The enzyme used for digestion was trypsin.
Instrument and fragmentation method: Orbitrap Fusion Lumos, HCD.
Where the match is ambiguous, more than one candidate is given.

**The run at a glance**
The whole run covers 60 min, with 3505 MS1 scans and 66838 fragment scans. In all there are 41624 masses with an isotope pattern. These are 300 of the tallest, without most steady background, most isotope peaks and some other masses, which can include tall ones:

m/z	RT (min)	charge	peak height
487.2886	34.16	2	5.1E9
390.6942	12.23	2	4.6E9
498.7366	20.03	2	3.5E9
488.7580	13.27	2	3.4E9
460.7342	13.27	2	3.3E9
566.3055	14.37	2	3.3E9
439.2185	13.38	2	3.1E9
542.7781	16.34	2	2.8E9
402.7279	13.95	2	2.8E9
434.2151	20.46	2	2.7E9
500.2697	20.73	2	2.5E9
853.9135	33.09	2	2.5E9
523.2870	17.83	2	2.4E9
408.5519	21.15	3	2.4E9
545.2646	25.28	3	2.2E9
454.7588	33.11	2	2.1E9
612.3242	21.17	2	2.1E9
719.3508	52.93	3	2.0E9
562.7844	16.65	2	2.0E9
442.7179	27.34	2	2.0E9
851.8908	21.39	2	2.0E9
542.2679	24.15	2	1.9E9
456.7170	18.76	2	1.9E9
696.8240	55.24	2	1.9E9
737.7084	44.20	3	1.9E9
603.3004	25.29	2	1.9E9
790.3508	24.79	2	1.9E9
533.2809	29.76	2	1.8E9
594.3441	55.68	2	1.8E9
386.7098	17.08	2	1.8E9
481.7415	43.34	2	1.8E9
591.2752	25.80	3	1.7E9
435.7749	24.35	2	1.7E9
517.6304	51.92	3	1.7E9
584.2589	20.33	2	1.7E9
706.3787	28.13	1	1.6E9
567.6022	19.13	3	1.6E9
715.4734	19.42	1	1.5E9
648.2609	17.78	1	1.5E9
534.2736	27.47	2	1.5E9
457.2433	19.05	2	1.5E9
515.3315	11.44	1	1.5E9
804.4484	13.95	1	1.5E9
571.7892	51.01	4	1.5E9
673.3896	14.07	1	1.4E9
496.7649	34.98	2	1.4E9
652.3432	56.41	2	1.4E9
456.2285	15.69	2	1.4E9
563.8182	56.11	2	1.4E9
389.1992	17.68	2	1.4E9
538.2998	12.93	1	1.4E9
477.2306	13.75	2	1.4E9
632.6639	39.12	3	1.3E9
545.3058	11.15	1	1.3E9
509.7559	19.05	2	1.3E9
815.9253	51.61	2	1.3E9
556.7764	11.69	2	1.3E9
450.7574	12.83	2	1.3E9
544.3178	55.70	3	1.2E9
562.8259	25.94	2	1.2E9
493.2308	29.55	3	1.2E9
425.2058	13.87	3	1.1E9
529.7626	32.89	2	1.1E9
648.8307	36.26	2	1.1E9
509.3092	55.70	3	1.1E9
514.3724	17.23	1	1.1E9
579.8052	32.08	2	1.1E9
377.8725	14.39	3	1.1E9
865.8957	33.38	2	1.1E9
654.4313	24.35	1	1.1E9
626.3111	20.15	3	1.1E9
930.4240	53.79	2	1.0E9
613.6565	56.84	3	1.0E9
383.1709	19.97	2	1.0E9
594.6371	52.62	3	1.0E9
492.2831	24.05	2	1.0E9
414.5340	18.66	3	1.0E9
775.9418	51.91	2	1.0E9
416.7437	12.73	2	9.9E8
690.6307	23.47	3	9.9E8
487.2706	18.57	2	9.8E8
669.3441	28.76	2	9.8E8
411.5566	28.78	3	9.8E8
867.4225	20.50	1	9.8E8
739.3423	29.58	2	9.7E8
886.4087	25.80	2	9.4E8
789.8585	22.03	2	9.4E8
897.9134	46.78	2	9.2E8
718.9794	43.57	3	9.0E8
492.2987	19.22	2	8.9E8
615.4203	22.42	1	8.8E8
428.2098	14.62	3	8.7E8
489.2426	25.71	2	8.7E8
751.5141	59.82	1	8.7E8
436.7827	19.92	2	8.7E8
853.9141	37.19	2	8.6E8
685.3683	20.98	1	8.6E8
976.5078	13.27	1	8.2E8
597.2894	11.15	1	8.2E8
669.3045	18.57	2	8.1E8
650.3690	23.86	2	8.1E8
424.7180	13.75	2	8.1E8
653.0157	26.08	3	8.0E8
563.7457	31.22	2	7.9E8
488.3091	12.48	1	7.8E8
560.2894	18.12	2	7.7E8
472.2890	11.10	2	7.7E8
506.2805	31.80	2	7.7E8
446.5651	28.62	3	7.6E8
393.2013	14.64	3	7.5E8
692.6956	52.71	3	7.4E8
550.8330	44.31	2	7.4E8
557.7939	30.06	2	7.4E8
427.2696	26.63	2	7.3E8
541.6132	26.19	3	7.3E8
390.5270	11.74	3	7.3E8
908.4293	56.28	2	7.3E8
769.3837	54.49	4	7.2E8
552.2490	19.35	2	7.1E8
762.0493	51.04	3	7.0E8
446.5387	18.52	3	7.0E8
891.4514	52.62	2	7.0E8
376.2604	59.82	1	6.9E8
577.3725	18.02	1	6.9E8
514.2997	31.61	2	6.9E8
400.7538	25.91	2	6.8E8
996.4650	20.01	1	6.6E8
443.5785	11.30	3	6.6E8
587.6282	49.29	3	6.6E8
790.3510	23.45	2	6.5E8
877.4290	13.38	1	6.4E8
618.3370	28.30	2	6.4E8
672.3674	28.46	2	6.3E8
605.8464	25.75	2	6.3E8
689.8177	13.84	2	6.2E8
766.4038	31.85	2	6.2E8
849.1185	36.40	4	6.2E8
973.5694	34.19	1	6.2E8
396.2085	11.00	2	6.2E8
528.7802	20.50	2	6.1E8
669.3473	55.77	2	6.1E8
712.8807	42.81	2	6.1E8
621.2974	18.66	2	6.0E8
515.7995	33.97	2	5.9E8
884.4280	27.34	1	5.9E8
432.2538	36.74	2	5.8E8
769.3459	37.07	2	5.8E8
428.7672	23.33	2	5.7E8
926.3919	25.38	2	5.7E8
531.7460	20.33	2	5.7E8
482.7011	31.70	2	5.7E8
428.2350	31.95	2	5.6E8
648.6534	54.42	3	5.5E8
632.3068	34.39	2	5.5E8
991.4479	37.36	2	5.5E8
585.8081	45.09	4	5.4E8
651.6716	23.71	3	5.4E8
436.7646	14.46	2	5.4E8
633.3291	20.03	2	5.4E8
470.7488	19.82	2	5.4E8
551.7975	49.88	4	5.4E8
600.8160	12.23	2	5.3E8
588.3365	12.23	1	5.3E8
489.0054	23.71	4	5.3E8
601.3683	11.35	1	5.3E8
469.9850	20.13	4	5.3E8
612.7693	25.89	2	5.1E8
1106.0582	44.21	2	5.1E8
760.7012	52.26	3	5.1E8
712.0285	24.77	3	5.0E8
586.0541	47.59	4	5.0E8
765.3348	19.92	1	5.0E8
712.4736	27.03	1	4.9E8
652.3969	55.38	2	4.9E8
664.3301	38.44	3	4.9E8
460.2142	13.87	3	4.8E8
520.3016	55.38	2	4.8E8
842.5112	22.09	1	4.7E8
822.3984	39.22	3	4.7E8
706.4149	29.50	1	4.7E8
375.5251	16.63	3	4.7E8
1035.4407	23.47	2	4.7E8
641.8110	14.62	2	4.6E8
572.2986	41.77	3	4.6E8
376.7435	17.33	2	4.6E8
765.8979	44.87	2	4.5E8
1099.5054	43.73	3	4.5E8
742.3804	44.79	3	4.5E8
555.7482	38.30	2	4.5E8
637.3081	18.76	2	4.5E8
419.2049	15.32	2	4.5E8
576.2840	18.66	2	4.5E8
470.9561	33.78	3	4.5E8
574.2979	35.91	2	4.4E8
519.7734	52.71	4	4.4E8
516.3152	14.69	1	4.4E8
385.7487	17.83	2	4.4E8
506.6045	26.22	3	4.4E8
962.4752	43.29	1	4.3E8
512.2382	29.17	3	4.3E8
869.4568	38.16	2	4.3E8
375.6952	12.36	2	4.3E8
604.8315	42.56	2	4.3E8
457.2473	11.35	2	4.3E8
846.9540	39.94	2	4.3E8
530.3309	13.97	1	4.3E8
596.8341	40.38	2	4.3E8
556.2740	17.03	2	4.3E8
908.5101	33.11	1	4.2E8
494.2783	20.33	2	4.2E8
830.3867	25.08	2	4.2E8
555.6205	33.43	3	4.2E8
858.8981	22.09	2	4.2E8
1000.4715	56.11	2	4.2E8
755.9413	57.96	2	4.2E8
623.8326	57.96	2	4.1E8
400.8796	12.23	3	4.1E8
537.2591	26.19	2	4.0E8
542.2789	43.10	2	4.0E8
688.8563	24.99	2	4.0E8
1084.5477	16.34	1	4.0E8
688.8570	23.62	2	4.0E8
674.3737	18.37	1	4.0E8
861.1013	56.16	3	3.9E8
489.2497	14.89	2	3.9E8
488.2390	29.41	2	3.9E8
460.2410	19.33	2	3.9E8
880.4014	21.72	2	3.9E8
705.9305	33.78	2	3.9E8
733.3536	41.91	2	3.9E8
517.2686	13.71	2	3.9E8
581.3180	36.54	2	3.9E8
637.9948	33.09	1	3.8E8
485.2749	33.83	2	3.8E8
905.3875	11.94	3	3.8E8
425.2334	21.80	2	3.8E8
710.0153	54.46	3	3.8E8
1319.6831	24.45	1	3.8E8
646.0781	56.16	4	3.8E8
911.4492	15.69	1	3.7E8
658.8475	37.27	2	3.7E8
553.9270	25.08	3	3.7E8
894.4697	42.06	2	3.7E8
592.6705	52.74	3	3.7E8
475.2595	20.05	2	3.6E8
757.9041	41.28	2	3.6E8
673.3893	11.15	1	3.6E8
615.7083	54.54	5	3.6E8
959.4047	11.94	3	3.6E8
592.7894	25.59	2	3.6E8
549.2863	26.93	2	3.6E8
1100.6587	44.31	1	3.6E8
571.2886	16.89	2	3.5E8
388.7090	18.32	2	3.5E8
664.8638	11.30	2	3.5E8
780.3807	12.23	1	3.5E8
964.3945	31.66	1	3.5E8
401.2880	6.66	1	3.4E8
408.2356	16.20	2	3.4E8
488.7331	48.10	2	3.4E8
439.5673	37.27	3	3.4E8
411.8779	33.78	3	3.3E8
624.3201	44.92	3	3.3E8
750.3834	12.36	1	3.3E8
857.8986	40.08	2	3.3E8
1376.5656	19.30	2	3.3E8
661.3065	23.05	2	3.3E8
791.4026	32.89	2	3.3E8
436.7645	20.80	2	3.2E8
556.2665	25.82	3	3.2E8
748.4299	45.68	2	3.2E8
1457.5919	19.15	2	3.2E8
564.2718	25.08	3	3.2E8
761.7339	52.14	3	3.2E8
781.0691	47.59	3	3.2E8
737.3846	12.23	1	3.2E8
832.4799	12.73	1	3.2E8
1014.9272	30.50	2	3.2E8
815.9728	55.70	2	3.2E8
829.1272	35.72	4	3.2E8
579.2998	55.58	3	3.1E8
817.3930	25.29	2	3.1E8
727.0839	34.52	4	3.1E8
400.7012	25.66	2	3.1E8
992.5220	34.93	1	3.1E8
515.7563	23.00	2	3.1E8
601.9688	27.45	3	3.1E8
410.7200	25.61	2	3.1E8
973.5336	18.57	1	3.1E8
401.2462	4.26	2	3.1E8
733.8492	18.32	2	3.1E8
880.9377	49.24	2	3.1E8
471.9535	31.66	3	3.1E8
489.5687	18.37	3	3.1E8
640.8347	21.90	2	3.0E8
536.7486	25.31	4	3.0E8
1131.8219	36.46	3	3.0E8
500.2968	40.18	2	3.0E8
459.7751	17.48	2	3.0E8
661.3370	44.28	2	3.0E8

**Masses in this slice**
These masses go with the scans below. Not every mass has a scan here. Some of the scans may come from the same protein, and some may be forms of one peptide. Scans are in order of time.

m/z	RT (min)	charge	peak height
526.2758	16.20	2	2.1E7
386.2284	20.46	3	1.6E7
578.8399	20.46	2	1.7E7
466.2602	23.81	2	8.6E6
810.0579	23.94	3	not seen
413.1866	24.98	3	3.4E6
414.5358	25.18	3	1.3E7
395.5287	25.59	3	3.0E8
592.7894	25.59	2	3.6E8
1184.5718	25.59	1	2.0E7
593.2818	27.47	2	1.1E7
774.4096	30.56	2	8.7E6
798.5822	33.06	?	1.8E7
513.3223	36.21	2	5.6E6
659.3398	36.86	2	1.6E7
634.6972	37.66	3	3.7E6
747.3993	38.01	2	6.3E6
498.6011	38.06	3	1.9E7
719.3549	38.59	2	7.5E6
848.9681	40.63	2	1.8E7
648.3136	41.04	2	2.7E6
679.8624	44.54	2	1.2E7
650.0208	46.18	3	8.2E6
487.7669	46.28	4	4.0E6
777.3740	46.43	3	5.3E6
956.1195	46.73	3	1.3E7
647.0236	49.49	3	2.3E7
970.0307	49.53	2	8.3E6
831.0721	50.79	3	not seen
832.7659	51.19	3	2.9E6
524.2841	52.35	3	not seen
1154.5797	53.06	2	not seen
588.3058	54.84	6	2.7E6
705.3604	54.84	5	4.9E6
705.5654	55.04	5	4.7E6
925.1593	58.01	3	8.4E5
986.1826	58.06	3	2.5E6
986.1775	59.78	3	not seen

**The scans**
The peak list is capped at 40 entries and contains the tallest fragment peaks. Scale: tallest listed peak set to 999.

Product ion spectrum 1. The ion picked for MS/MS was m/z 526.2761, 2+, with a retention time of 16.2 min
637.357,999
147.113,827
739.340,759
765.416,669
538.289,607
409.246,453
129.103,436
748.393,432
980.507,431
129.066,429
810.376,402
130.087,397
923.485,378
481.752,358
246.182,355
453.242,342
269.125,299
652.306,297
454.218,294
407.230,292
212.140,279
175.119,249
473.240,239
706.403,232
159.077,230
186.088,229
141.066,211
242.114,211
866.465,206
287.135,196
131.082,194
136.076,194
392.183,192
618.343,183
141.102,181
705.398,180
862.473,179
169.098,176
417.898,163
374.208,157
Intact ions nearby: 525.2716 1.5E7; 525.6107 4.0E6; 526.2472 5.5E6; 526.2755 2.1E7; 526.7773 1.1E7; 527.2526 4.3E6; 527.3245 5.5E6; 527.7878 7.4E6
Peak labels: none
Putative peptide: unidentified

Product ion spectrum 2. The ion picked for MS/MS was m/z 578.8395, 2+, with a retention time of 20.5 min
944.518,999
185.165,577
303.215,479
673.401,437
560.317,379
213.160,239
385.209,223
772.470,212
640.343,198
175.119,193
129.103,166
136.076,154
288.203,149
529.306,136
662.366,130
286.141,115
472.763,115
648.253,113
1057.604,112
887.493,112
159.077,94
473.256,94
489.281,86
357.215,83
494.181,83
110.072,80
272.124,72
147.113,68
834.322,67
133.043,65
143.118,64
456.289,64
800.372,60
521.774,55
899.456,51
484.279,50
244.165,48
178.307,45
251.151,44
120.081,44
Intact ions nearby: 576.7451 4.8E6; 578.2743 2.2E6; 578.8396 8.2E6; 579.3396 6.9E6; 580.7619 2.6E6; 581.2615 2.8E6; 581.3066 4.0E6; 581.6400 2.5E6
Peak labels:
y1 +R 175.119
y2 +K 303.215
y4 +AD 489.281
y5 +A 560.317
y6 +I 673.401
y7 +V 772.470
y8 +D 887.493
y9 +G 944.518
y9++ 472.763
y10 +L 1057.604
y10++ 529.306
b2 +VL 213.160
b4 +GD 385.209
b5 +V 484.279
a2 185.165
a4 357.215
int GDV 272.124
int LGD 286.141
Putative peptide: VLGDVIAADKR (confidence 99%)

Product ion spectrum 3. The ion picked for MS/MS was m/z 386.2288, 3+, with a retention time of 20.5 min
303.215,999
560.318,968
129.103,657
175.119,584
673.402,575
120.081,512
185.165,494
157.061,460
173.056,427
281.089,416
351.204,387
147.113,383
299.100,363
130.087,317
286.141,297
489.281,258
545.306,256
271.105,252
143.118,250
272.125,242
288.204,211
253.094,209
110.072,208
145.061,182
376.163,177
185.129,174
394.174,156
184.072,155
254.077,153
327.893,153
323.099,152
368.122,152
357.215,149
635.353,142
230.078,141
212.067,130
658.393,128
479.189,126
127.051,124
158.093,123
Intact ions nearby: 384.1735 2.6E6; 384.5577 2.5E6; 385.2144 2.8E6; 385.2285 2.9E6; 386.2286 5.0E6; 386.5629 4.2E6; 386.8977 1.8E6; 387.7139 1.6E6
Same neutral mass as scan 2, in a different charge state and at about the same time. The peaks in common include that scan's y1, y2, y4, y5 and y6.
Peak labels:
y1 +R 175.119
y2 +K 303.215
y4 +AD 489.281
y5 +A 560.318
y6 +I 673.402
y1-NH3 158.093
a2 185.165
int GDV 272.125
int LGD 286.141
Putative peptide: VLGDVIAADKR (confidence 99%)

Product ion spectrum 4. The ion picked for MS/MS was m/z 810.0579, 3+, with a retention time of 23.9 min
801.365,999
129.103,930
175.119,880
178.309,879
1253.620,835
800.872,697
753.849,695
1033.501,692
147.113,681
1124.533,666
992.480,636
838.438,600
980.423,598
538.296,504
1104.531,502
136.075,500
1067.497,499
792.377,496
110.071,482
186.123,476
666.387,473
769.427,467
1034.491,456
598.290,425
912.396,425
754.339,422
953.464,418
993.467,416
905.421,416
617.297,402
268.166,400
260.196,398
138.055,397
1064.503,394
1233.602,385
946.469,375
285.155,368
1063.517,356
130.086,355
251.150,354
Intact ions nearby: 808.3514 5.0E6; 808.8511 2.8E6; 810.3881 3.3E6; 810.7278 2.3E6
Peak labels:
y1 +R 175.119
y4 +TYV 538.296
y5 +K 666.387
y7 +GD 838.438
y8 +D 953.464
y9 +N 1067.497
y10 +G 1124.533
y11++ +A 598.290
y17++ 980.423
b6 769.427
b10 1233.602
b10++ 617.297
b2-NH3 268.166
a1 129.103
int LH 251.150
imm H 110.071
imm Y 136.075
Putative peptide: [+57.0215]-VKALHYFSDDAGNDGDKTYVR (confidence 35%); VK[+57.0215]ALHYFSDDAGNDGDKTYVR (confidence 30%)
Localization is not certain.

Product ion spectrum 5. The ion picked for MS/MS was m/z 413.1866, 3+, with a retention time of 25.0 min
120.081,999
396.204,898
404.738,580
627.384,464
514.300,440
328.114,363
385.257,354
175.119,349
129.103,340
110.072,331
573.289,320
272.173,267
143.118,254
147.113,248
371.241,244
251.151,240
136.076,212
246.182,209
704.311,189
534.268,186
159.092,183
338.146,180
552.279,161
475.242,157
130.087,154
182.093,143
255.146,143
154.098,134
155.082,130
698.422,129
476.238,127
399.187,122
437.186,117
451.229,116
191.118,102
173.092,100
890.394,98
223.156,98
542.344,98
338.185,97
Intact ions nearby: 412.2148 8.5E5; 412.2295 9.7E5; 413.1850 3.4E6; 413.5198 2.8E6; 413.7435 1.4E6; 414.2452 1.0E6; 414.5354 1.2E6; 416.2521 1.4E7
Peak labels:
y1 +R 175.119
y2 +Y 338.185
y3 +H 475.242
y5 +ND 704.311
y6 +W 890.394
y6-NH3++ 437.186
a2 191.118
imm H 110.072
imm F 120.081
imm Y 136.076
imm W 159.092
Putative peptide: FAEWNDHYR (confidence 99%)

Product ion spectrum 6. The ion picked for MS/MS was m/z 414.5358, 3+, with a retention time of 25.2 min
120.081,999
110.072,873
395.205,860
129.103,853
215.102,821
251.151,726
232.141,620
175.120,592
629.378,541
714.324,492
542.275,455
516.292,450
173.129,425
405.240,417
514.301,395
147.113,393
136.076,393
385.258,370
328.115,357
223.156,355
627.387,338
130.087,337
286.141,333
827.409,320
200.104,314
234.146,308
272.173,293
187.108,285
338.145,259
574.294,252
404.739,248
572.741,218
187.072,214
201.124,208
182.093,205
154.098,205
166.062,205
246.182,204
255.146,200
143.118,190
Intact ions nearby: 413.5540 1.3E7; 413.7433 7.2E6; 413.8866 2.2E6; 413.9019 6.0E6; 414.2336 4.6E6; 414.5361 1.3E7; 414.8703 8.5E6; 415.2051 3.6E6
Peak labels:
y1 +R 175.120
y2 +G 232.141
y3 +Y 395.205
y4 +F 542.275
y5 +D[+57.0215] 714.324
y6 +L 827.409
imm F 120.081
imm Y 136.076
Putative peptide: DGNKLD[+57.0215]FYGR (confidence 90%)

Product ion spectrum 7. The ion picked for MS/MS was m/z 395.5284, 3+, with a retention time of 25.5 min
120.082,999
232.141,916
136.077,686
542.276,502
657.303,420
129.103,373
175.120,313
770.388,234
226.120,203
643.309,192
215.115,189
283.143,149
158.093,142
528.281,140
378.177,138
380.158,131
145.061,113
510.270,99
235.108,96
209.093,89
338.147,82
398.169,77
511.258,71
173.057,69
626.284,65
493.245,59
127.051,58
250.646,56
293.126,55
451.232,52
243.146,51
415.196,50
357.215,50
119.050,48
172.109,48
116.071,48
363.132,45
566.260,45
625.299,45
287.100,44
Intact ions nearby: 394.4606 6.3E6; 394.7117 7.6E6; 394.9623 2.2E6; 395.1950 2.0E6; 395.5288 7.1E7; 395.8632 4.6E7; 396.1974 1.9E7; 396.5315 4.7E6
Relative to scan 6, this peptide measures about 57.02 Da lighter. The peaks in common include scan 6's y1, y2 and y4. Shifted by that mass: scan 6's y5 to 657.303, y6 to 770.388.
Peak labels:
y1 +R 175.120
y2 +G 232.141
y4 +FY 542.276
y5 +D 657.303
y6 +L 770.388
b2 +DG 173.057
b3 +N 287.100
b4 +K 415.196
b5 +L 528.281
b6 +D 643.309
y1-NH3 158.093
y2-NH3 215.115
y3-NH3 378.177
b4-NH3 398.169
b5-H2O 510.270
b5-NH3 511.258
b6-H2O 625.299
b6-NH3 626.284
a2 145.061
int NK 243.146
int KLD 357.215
imm F 120.082
imm Y 136.077
Putative peptide: DGNKLDFYGR (confidence 99%)

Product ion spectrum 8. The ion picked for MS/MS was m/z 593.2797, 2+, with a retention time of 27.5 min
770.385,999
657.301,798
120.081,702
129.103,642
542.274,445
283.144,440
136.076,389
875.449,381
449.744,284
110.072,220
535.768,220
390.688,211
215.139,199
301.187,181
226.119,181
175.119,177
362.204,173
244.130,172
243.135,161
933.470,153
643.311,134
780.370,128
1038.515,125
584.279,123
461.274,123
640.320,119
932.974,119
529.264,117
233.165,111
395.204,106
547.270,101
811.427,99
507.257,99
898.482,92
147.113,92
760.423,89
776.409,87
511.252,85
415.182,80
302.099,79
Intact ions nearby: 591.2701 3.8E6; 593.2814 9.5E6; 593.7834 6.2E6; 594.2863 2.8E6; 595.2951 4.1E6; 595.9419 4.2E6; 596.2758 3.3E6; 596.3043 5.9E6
Relative to scan 7, this peptide measures about 0.98 Da heavier. The peaks in common include that scan's y1, y4, y5 and y6. Moved by the same mass: scan 7's b5 to 529.264.
Peak labels:
y1 +R 175.119
y3 +YG 395.204
y4 +F 542.274
y5 +D 657.301
y6 +L 770.385
y7 +K 898.482
y7++ 449.744
y8++ +N[+0.9840] 507.257
y9++ +G 535.768
b5 529.264
b5-H2O 511.252
p-H2O++ 584.279
int N[+0.9840]K 244.130
imm F 120.081
imm Y 136.076
Putative peptide: DGN[+0.9840]KLDFYGR (confidence 99%)

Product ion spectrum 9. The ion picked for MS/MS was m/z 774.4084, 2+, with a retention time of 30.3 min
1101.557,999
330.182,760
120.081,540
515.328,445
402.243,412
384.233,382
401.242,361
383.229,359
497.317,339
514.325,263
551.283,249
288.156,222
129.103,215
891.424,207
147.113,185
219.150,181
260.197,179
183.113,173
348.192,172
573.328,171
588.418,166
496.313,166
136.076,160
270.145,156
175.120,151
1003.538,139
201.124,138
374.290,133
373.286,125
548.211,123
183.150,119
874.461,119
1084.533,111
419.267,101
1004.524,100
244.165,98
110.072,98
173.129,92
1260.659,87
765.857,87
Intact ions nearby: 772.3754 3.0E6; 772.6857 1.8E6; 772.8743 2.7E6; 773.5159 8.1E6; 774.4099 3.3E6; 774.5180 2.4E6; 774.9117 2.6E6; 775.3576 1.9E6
Peak labels:
y1 +K 147.113
y8 891.424
y10 +PI 1101.557
y10++ 551.283
b2 +VT 201.124
b3 +F 348.192
y1-H2O 129.103
y10-NH3 1084.533
b2-H2O 183.113
b3-H2O 330.182
a2 173.129
imm F 120.081
Putative peptide: VTFVPINQESNATK (confidence 90%)

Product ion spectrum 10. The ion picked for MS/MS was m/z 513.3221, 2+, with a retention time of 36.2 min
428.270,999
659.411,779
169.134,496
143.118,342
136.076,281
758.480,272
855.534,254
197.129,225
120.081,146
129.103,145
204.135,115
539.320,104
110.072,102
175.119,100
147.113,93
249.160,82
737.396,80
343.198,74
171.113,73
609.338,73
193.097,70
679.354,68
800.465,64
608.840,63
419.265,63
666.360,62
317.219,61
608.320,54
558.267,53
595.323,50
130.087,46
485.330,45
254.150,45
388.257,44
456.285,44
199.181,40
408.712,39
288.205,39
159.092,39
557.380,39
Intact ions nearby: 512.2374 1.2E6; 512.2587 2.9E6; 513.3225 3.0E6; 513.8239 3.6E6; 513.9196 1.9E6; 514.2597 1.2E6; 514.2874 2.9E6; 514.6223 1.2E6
Peak labels:
y1 +K 147.113
y2 +G 204.135
y3 +I 317.219
y4 +A 388.257
y7 +GTL 659.411
y8 +V 758.480
y9 +P 855.534
y9++ 428.270
b2 +GI 171.113
y1-H2O 129.103
y1-NH3 130.087
y9-H2O++ 419.265
a2 143.118
int PV-CO 169.134
int PV 197.129
int PVG 254.150
int GTLA 343.198
int PVGTLA 539.320
Putative peptide: GIPVGTLAIGK (confidence 99%)

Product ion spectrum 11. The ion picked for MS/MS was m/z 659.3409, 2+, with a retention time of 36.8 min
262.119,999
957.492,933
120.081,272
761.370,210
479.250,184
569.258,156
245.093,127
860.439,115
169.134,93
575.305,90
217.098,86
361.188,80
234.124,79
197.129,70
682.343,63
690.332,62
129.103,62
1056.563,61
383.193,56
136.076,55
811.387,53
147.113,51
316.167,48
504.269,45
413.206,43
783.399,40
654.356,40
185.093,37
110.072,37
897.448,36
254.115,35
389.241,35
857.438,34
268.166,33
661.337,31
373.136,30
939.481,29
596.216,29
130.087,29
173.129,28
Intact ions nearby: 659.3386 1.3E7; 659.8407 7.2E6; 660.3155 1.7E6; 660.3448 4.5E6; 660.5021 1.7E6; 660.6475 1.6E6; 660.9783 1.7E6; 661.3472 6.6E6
Peak labels:
y1 +K 147.113
y3 +IE 389.241
y4 +D 504.269
y5 +A 575.305
y6 +D 690.332
y7 +A 761.370
y8 +V 860.439
y9 +P 957.492
y9++ 479.250
y10 +V 1056.563
b2 +FN 262.119
b3 +V 361.188
y1-H2O 129.103
y1-NH3 130.087
y9-H2O 939.481
b2-NH3 245.093
a2 234.124
int VP-CO 169.134
int VP 197.129
int PVA 268.166
int ADAD 373.136
int PVAD 383.193
int PVADAD 569.258
imm F 120.081
Putative peptide: FNVPVADADIEK (confidence 99%)

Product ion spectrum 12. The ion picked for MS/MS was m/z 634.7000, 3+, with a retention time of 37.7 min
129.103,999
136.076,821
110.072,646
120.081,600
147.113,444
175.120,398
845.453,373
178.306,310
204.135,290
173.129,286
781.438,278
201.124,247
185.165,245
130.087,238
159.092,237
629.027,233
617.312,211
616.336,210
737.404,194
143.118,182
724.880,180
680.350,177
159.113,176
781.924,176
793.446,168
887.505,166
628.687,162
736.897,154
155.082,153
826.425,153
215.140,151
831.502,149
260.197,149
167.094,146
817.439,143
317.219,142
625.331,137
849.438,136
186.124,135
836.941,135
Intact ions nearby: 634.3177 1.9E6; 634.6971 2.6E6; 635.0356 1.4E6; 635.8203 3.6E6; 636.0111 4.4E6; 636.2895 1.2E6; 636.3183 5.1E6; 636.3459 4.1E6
Peak labels:
y1 +K 147.113
y2 +G 204.135
y3 +L 317.219
y3++ 159.113
y17++ 887.505
b2 +KG 186.124
b13++ 680.350
b14++ +L 736.897
b15++ +L 793.446
y1-H2O 129.103
y1-NH3 130.087
p-NH3+++ 629.027
imm H 110.072
b14++ isotope 737.404
Putative peptide: KGTAISLVEAHDHLLLGK (confidence 90%)

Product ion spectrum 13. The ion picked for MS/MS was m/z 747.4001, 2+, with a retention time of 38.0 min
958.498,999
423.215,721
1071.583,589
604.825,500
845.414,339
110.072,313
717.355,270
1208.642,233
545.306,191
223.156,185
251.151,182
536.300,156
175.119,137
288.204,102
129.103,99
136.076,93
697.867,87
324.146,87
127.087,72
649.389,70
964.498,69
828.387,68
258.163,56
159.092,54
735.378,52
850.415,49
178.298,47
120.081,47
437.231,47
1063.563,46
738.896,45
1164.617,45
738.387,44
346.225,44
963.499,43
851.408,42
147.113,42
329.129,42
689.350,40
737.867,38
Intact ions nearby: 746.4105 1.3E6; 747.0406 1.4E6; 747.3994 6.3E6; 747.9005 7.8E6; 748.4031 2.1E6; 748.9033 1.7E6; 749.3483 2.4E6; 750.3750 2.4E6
Peak labels:
y1 +R 175.119
y2 +L 288.204
y4 +QE 545.306
y6 +GD 717.355
y7 +Q 845.414
y8 +L 958.498
y9 +I 1071.583
y10 +H 1208.642
y10++ 604.825
y11++ +W 697.867
b3 +VWH 423.215
b4 +I 536.300
b5 +L 649.389
y7-NH3 828.387
y11-NH3++ 689.350
a2 258.163
p-H2O++ 738.387
int HI-CO 223.156
int HI 251.151
int WH 324.146
int WHI 437.231
imm H 110.072
imm W 159.092
Putative peptide: VWHILQGDQELR (confidence 99%)

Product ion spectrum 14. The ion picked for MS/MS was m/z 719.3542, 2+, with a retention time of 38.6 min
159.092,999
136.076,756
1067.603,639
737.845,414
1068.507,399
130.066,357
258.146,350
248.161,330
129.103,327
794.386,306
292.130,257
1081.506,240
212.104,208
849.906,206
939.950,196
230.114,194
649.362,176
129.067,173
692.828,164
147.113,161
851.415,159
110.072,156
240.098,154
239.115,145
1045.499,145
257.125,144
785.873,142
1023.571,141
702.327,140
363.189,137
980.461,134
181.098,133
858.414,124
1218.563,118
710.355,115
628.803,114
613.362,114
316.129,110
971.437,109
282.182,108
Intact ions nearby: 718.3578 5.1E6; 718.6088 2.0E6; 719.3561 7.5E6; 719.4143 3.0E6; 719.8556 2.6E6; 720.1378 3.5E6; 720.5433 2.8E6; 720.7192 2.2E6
Peak labels:
y1 +K 147.113
y8 971.437
y9 +P 1068.507
b2 +QQ 257.125
y1-H2O 129.103
y2-H2O 258.146
b2-H2O 239.115
b2-NH3 240.098
p-H2O++ 710.355
imm Y 136.076
Putative peptide: QQLPNYGVFDEK (confidence 90%)

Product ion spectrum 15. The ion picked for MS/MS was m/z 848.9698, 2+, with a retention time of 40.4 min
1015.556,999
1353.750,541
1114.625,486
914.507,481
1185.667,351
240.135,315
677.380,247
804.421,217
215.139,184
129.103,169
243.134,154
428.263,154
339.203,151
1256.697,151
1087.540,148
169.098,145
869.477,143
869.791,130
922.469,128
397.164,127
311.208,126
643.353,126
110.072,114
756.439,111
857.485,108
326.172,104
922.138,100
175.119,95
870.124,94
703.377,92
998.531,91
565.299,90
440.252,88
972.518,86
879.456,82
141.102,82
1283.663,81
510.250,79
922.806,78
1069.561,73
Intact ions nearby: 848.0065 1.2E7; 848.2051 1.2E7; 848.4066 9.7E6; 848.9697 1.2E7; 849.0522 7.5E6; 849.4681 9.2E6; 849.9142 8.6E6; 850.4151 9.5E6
Peak labels:
y1 +R 175.119
y4 +PVG 428.263
y6 +NT 643.353
y7 +L 756.439
y8 +T 857.485
y9 +G 914.507
y10 +T 1015.556
y11 +V 1114.625
y12 +A 1185.667
y13 +A 1256.697
y14 +P 1353.750
y14++ 677.380
b2 +EL 243.134
y10-NH3 998.531
b3-H2O 326.172
b6-H2O 565.299
a2 215.139
int PA-CO 141.102
int PA 169.098
int PAA 240.135
int PAAV 339.203
int PAAVT 440.252
Putative peptide: ELTPAAVTGTLNTPVGR (confidence 99%)

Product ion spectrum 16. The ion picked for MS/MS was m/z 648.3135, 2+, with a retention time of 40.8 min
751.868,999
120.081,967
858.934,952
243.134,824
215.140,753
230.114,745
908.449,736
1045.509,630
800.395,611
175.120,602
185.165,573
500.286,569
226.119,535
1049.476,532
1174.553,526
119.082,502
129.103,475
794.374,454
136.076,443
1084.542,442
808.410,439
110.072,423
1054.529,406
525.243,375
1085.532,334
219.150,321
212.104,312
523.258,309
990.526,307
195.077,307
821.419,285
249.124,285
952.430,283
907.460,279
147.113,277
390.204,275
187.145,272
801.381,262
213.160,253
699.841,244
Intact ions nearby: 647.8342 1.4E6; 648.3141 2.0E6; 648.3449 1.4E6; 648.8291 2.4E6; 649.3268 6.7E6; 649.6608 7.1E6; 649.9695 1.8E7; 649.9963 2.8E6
Peak labels:
y1 +R 175.120
y7 952.430
y8 +P 1049.476
y8++ 525.243
a2 219.150
imm F 120.081
imm Y 136.076
Putative peptide: VFPNANWYER (confidence 90%)

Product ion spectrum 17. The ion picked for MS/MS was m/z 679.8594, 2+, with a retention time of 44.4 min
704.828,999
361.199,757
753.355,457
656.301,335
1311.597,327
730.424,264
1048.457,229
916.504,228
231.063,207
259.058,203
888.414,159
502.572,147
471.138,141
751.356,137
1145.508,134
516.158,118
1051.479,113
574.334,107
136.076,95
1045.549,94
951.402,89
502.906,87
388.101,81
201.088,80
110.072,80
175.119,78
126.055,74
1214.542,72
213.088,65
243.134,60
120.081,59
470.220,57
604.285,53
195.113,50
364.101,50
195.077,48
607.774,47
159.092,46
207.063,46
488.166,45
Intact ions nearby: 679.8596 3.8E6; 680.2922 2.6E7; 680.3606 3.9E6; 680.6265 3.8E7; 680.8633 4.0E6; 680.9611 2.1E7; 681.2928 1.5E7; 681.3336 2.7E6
Peak labels:
y1 +R 175.119
y6 574.334
y8 +GV 730.424
y9 +W 916.504
y10 +E 1045.549
b2 +EA 201.088
imm W 159.092
Putative peptide: EALEWGVTGAGLR (confidence 90%)

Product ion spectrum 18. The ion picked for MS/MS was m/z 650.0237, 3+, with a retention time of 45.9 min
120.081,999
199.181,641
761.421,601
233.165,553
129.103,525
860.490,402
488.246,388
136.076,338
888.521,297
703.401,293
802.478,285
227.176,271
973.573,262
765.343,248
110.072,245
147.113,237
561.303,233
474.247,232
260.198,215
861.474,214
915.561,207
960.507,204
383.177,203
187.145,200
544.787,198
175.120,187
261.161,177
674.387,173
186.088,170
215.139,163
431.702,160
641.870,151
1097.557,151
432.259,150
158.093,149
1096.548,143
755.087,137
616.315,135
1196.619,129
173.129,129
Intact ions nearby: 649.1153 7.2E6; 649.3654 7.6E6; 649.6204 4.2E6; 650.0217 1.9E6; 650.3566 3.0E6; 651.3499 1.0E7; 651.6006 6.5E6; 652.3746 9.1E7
Peak labels:
y1 +R 175.120
y4 +SLG 432.259
y5 +E 561.303
y6 +L 674.387
y7 +S 761.421
y8 +V 860.490
y9 +L 973.573
b6 765.343
b6++ 383.177
b7++ +P 431.702
b8++ +L 488.246
b9++ +L 544.787
y1-NH3 158.093
int LL-CO 199.181
int LL 227.176
imm H 110.072
imm F 120.081
Putative peptide: FSHQHQPLLVSLESLGR (confidence 90%)

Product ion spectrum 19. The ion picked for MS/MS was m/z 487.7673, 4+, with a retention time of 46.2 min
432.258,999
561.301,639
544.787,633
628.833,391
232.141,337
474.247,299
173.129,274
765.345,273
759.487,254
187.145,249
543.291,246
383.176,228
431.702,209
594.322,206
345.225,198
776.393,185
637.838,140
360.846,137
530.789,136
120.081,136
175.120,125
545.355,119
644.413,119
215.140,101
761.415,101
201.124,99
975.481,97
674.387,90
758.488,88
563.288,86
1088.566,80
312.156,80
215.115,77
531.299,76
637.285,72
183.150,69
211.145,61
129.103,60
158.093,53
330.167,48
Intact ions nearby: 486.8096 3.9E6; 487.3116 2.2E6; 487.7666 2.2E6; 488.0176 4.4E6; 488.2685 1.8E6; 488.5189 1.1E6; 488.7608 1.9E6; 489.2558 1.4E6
The same neutral mass as scan 18, in a different charge state and at about the same time. Recurring here: scan 18's b6++, b7++, b9++, y1, y4, y5, y6 and y7.
Peak labels:
y1 +R 175.120
y2 +G 232.141
y3 +L 345.225
y4 +S 432.258
y5 +E 561.301
y6 +L 674.387
y7 +S 761.415
b5 637.285
b6 +Q 765.345
b6++ 383.176
b7++ +P 431.702
b8 +L 975.481
b9 +L 1088.566
b9++ 544.787
b10++ +V 594.322
b11++ +S 637.838
y1-NH3 158.093
y2-NH3 215.115
y5-H2O 543.291
b11-H2O++ 628.833
int SL-CO 173.129
int PL-CO 183.150
int SL 201.124
int PL 211.145
int SLE-H2O 312.156
int SLE 330.167
imm F 120.081
Putative peptide: FSHQHQPLLVSLESLGR (confidence 99%)

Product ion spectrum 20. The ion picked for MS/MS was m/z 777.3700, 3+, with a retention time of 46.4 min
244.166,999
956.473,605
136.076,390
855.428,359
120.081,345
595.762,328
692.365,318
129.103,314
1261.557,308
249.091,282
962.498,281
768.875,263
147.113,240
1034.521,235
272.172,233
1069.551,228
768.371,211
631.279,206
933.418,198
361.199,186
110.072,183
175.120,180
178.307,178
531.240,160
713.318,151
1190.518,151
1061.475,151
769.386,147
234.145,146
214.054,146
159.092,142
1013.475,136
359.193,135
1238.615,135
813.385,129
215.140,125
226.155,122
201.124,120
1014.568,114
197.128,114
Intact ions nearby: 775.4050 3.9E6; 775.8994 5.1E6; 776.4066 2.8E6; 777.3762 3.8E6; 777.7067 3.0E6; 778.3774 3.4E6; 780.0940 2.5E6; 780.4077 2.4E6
Peak labels:
y1 +K 147.113
y2 +P 244.166
y3 +D 359.193
y6 +SFV 692.365
y7 +Y 855.428
y8 +T 956.473
y9 +I 1069.551
b2 +TM[+15.9949] 249.091
b8 933.418
b9 +Q 1061.475
b9++ 531.240
b10 +E 1190.518
b10++ 595.762
b11 +A 1261.557
b11++ 631.279
y1-H2O 129.103
y2-H2O 226.155
int IT-H2O 197.128
int IT 215.140
imm H 110.072
imm F 120.081
imm Y 136.076
Putative peptide: TM[+15.9949]LVDHGYQEAITYSFVDPK (confidence 99%)

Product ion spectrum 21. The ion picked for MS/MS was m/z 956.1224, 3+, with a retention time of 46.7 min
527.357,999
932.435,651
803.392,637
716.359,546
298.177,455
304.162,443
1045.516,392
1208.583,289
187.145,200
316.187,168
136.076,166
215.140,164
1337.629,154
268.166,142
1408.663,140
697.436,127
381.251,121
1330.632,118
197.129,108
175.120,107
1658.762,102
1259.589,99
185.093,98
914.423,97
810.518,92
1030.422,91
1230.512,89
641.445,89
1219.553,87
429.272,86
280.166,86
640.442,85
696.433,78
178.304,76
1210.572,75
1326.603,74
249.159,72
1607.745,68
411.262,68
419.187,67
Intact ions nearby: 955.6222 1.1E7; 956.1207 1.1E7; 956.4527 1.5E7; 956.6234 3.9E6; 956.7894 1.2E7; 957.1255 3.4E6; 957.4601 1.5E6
Peak labels:
y1 +R 175.120
y2 +E 304.162
y3 +D 419.187
y6 +P[+15.9949]AI 716.359
y7 +S 803.392
y8 +E 932.435
y9 +L 1045.516
y10 +Y 1208.583
y11 +E 1337.629
y12 +A 1408.663
y14 +AQ 1607.745
y22++ 1219.553
y24++ +TL 1326.603
b2 +IT 215.140
b3 +T 316.187
b4 +L 429.272
b12 1259.589
b13 +A 1330.632
b16 +QAE 1658.762
y8-H2O 914.423
b2-H2O 197.129
b3-H2O 298.177
b4-H2O 411.262
a2 187.145
int P[+15.9949]A 185.093
imm Y 136.076
Putative peptide: ITTLSDSGEHFAAQAEYLESP[+15.9949]AIDER (confidence 70%)

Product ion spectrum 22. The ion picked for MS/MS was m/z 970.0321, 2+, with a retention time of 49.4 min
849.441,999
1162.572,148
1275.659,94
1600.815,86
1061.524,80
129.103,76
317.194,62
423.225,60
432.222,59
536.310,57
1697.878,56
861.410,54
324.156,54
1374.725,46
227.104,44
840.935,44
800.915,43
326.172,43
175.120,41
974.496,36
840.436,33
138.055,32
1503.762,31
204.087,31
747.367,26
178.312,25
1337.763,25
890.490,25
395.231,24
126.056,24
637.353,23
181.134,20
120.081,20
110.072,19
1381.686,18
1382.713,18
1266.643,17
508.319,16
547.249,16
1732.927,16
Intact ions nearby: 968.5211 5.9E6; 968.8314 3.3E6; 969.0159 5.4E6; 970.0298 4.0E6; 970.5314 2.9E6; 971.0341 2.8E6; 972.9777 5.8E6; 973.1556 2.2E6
Peak labels:
y1 +R 175.120
y3 +AA 317.194
y4 +D 432.222
y5 +D 547.249
y7 +SI 747.367
y8 +N 861.410
y9 +L 974.496
y10 +S 1061.524
y11 +T 1162.572
y12 +L 1275.659
y13 +V 1374.725
y14 +E 1503.762
y15 +P 1600.815
y15++ 800.915
y16 +P 1697.878
y16++ 849.441
y16-H2O++ 840.436
y16-NH3++ 840.935
int PE 227.104
int PPE 324.156
int PEV 326.172
int PPEV 423.225
int PPEVL 536.310
Putative peptide: KIPPEVLTSLNSIDDAAR (confidence 99%)

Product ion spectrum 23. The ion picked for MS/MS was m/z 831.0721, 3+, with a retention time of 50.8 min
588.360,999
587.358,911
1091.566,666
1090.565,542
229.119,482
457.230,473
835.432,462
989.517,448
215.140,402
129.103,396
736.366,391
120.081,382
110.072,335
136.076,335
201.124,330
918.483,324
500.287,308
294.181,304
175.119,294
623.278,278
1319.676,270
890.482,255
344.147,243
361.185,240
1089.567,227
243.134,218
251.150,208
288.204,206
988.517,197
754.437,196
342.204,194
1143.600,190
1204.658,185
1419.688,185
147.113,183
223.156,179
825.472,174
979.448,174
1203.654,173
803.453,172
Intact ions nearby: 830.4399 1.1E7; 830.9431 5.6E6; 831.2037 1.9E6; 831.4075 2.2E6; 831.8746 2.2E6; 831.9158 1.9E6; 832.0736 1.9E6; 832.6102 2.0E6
Peak labels:
y1 +R 175.119
y3 +GE 361.185
y5 +FD 623.278
y6 +I 736.366
y7 +V 835.432
imm F 120.081
Putative peptide: ARGEVAGIASEEEDEIVIFDGER (confidence 90%)
Further peaks fit a co-eluting peptide: LDLDLTADSQPPVFK (2+), giving y1 147.113, b2 229.119, y2 294.181, b3 342.204, b4 457.230, y5 587.358, y9 988.517, y10 1089.567

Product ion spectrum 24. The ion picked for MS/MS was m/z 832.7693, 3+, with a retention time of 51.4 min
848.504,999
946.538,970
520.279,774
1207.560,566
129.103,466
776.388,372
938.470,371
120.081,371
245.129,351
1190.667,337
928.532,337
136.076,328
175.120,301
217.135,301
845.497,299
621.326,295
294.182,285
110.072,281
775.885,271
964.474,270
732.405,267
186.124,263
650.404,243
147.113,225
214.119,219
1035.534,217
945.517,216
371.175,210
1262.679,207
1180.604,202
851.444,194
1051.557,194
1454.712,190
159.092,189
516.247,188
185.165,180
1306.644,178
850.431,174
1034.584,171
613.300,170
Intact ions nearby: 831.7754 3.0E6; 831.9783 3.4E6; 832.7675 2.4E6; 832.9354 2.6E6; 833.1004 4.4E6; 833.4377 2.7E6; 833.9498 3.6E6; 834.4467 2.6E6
Peak labels:
y1 +K 147.113
y2 +F 294.182
y4 +PE 520.279
y5 +T 621.326
y7 +TQ 850.431
y8 +N 964.474
y11 +GDA 1207.560
y12 +V 1306.644
y14++ +PF 775.885
b2 +KG 186.124
b7 732.405
b8 +L 845.497
b9 +T 946.538
b11 +PF 1190.667
y1-H2O 129.103
b9-H2O 928.532
int PF-CO 217.135
int PF 245.129
int PFVGD 516.247
imm F 120.081
y14++ isotope 776.388
Putative peptide: KGFIANTLTPFVGDANTQTPEFK (confidence 99%)

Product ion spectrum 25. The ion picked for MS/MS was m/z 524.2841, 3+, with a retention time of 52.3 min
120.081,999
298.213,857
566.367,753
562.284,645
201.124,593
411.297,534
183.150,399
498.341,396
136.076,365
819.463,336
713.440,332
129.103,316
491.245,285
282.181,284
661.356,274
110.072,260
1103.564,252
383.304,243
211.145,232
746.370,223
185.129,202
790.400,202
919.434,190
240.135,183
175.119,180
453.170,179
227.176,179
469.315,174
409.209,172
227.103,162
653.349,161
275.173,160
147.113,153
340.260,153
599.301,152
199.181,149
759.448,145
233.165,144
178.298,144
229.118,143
Peak labels:
y1 +K 147.113
y3 +GA 275.173
y5 +TD 491.245
y6 +A 562.284
y7 +V 661.356
y8 +E 790.400
y9 +E 919.434
y11 +AL 1103.564
y1-H2O 129.103
y2-NH3 201.124
b3-H2O 240.135
int PIA 282.181
int IAL 298.213
int PIALEE 653.349
Putative peptide: GSLPIALEEVATDGAK (confidence 99%)

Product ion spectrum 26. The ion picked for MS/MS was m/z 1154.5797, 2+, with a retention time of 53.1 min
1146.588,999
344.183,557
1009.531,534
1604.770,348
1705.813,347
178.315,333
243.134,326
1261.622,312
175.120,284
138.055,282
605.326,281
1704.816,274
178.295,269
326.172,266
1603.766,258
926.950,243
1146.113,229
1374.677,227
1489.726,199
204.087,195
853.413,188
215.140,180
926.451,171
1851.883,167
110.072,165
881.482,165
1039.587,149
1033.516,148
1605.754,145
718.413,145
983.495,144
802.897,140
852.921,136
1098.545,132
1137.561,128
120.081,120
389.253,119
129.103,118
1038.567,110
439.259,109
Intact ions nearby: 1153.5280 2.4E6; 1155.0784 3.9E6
Peak labels:
y1 +R 175.120
y5 605.326
y6 +I 718.413
y7 +Y 881.482
y9 +GA 1009.531
y10 +H 1146.588
y11 +D 1261.622
y12 +L 1374.677
y13 +D 1489.726
y14 +N 1603.766
y15 +T 1704.816
y15++ 852.921
y16 +F 1851.883
y16++ 926.451
y18++ +TL 1033.516
b2 +IE 243.134
b3 +T 344.183
b3-H2O 326.172
b4-H2O 439.259
a2 215.140
imm H 110.072
imm F 120.081
y16++ isotope 926.950
y14 isotope 1604.770
y15 isotope 1705.813
Putative peptide: IETLFTNDLDHGAYISE[+14.0157]TVR (confidence 35%); IETLFTNDLDHGAYISETVR[+14.0157] (confidence 5%)
Localization is not certain.

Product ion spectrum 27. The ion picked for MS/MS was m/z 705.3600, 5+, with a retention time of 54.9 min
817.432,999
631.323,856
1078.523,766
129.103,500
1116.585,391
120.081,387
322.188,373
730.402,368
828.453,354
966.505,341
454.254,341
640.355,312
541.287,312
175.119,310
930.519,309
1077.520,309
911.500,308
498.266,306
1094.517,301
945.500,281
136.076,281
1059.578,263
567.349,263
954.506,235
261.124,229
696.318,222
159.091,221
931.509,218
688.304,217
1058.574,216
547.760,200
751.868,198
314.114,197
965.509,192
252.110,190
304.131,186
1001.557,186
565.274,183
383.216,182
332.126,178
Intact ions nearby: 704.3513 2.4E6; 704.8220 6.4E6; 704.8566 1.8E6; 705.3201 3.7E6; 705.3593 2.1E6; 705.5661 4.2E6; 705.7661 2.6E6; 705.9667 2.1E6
Peak labels:
y1 +R 175.119
y3 +HA 383.216
y4 +A 454.254
y6 +YL 730.402
y7 +S 817.432
y8 +L 930.519
y9 +A 1001.557
y10 +D 1116.585
y14++ 751.868
b2 +NH 252.110
b12+++ 498.266
b17++ 954.506
b17-H2O++ 945.500
int LAH 322.188
imm Y 136.076
imm W 159.091
Putative peptide: NHSHLWKPLLHEVATGSLDDGVDALSYLAHAR (confidence 90%)

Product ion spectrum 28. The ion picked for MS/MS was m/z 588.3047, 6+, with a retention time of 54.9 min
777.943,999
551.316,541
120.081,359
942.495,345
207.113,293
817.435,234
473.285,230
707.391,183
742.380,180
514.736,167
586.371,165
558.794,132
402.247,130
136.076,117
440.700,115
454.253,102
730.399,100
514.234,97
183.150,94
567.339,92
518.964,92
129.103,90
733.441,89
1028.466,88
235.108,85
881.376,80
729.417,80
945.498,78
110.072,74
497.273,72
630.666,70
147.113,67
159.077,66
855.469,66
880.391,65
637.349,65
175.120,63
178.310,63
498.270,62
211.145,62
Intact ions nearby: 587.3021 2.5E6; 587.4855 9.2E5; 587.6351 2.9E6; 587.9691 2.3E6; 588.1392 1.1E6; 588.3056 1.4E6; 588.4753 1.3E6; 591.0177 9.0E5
Peak labels:
y1 +R 175.120
y4 +AHA 454.253
y5 +L 567.339
y6 +Y 730.399
y7 +S 817.435
y10++ +DAL 558.794
b12+++ 498.270
b17-H2O++ 945.498
imm H 110.072
imm Y 136.076
Putative peptide: NHSHLWKPLLHEVATGSLDDGVDALSYLAHAR selected as M+2 (confidence 35%); N[+0.9840]HSHLWKPLLHEVATGSLDDGVDALSYLAHAR selected as M+1 (confidence 20%)
A deamidated peptide is hard to tell from a heavier isotope of the unmodified one.

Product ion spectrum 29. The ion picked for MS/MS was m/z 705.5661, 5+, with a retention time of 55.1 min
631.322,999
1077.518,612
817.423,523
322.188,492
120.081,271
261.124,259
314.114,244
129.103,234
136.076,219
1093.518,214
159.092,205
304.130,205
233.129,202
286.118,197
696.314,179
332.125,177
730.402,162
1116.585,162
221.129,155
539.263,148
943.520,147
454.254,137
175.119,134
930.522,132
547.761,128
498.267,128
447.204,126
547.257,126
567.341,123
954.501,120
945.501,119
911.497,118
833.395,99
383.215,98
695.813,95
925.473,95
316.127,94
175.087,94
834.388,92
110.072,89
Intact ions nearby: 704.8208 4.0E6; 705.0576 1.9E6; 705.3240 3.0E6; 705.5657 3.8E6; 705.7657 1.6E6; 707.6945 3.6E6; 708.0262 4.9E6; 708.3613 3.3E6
Peak labels:
y1 +R 175.119
y3 +HA 383.215
y4 +A 454.254
y5 +L 567.341
y6 +Y 730.402
y8 +LS 930.522
y10 +DA 1116.585
b12+++ 498.267
b17++ 954.501
b17-H2O++ 945.501
int LAH 322.188
imm H 110.072
imm Y 136.076
imm W 159.092
Putative peptide: NHSHLWKPLLHEVATGSLDDGVDALSYLAHAR selected as M+1 (confidence 90%)

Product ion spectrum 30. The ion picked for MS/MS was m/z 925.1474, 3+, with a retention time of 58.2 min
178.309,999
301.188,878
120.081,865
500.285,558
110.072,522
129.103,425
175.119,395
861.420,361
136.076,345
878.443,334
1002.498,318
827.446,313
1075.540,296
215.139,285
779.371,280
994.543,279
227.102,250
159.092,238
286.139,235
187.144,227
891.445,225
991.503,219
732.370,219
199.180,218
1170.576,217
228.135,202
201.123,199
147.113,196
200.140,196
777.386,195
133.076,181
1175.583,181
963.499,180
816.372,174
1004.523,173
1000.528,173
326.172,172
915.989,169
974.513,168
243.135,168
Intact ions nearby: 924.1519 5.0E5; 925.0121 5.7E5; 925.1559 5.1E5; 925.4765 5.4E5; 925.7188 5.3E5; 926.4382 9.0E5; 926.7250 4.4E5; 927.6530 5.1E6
Peak labels:
y1 +K 147.113
y3 +PG 301.188
y7 732.370
y8 +E 861.420
y9 +I 974.513
y10 +T 1075.540
b3 +VGE 286.139
a2 129.103
imm W 159.092
Putative peptide: VGEVTGLAWTEVGGDLLTIETAC[+57.0215]VPGK selected as M+1 (confidence 90%)

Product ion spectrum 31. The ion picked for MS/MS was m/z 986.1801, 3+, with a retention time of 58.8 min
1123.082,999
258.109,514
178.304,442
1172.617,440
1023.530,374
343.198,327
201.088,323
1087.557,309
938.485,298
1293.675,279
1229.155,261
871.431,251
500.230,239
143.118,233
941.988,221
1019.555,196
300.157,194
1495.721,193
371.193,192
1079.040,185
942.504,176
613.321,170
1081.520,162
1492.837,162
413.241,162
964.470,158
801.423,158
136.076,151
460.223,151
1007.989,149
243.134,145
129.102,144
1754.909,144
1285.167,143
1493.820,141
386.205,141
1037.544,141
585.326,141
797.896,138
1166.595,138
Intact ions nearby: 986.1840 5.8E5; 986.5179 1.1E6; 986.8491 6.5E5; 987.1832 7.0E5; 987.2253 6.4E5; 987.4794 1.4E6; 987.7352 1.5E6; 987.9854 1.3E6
Peak labels:
y9 1019.555
y13 1492.837
y15 +FD 1754.909
y16++ +Q 941.988
y17++ +Y 1023.530
y18++ +Q 1087.557
y19++ +A 1123.082
y20++ +V 1172.617
y21++ +L 1229.155
y22++ +E 1293.675
b2 +AE 201.088
b3 +G 258.109
b4 +L 371.193
b5 +E 500.230
b6 +L 613.321
y1-H2O 129.102
y3-NH3 386.205
y18-NH3++ 1079.040
y22-NH3++ 1285.167
a4 343.198
a6 585.326
int LE 243.134
int EGL 300.157
int GLEL 413.241
imm Y 136.076
Putative peptide: AEGLELVAQYQFDFGLRPSLGYVQQK (confidence 90%)

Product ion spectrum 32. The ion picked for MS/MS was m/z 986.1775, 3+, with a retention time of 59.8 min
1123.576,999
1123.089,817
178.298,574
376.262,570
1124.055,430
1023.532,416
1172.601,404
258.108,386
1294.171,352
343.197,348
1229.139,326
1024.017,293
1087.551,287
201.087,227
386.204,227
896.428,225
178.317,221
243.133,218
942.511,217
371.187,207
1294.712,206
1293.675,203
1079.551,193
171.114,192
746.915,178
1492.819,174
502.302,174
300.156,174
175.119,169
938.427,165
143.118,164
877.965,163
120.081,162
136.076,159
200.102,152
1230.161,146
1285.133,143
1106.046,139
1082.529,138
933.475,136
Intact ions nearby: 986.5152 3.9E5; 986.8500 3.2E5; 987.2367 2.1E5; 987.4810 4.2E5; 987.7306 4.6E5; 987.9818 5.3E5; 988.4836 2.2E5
The same precursor as scan 31. Recurring here: scan 31's b4, y13, y17++, y18++, y19++, y20++, y21++ and y22++.
Peak labels:
y4 502.302
y13 1492.819
y13++ 746.915
y15++ +FD 877.965
y17++ +YQ 1023.532
y18++ +Q 1087.551
y19++ +A 1123.089
y20++ +V 1172.601
y21++ +L 1229.139
y22++ +E 1293.675
b2 +AE 201.087
b3 +G 258.108
b4 +L 371.187
y3-NH3 386.204
y16-NH3++ 933.475
y22-NH3++ 1285.133
a4 343.197
int GL-CO 143.118
int GL 171.114
int AQ 200.102
int LE 243.133
int EGL 300.156
imm F 120.081
imm Y 136.076
y22++ isotope 1294.171
Putative peptide: AEGLELVAQYQFDFGLRPSLGYVQQK (confidence 90%)

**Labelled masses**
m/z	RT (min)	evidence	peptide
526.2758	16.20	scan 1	unknown
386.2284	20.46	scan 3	VLGDVIAADKR
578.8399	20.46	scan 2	VLGDVIAADKR
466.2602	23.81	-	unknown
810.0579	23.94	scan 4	[+57.0215]-VKALHYFSDDAGNDGDKTYVR (only a guess)
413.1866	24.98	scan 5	FAEWNDHYR
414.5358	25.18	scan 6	DGNKLD[+57.0215]FYGR
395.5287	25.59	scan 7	DGNKLDFYGR
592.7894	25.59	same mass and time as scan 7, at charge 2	DGNKLDFYGR
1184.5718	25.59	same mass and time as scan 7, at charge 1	DGNKLDFYGR
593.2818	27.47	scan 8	DGN[+0.9840]KLDFYGR
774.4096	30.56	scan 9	VTFVPINQESNATK
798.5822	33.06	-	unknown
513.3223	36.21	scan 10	GIPVGTLAIGK
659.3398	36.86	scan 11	FNVPVADADIEK
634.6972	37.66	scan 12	KGTAISLVEAHDHLLLGK
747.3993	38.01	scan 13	VWHILQGDQELR
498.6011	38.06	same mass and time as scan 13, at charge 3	VWHILQGDQELR
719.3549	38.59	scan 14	QQLPNYGVFDEK
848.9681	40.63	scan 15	ELTPAAVTGTLNTPVGR
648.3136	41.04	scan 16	VFPNANWYER
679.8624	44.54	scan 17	EALEWGVTGAGLR
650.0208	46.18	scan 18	FSHQHQPLLVSLESLGR
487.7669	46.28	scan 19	FSHQHQPLLVSLESLGR
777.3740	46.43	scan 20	TM[+15.9949]LVDHGYQEAITYSFVDPK
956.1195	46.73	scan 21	ITTLSDSGEHFAAQAEYLESP[+15.9949]AIDER (uncertain)
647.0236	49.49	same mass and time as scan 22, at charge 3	KIPPEVLTSLNSIDDAAR
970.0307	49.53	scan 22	KIPPEVLTSLNSIDDAAR
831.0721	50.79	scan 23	ARGEVAGIASEEEDEIVIFDGER
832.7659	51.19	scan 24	KGFIANTLTPFVGDANTQTPEFK
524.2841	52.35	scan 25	GSLPIALEEVATDGAK
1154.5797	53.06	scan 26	IETLFTNDLDHGAYISE[+14.0157]TVR (only a guess)
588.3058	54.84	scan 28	NHSHLWKPLLHEVATGSLDDGVDALSYLAHAR selected as M+2 (only a guess)
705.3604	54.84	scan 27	NHSHLWKPLLHEVATGSLDDGVDALSYLAHAR
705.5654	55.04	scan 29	NHSHLWKPLLHEVATGSLDDGVDALSYLAHAR selected as M+1
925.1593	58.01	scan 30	VGEVTGLAWTEVGGDLLTIETAC[+57.0215]VPGK selected as M+1
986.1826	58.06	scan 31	AEGLELVAQYQFDFGLRPSLGYVQQK
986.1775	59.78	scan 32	AEGLELVAQYQFDFGLRPSLGYVQQK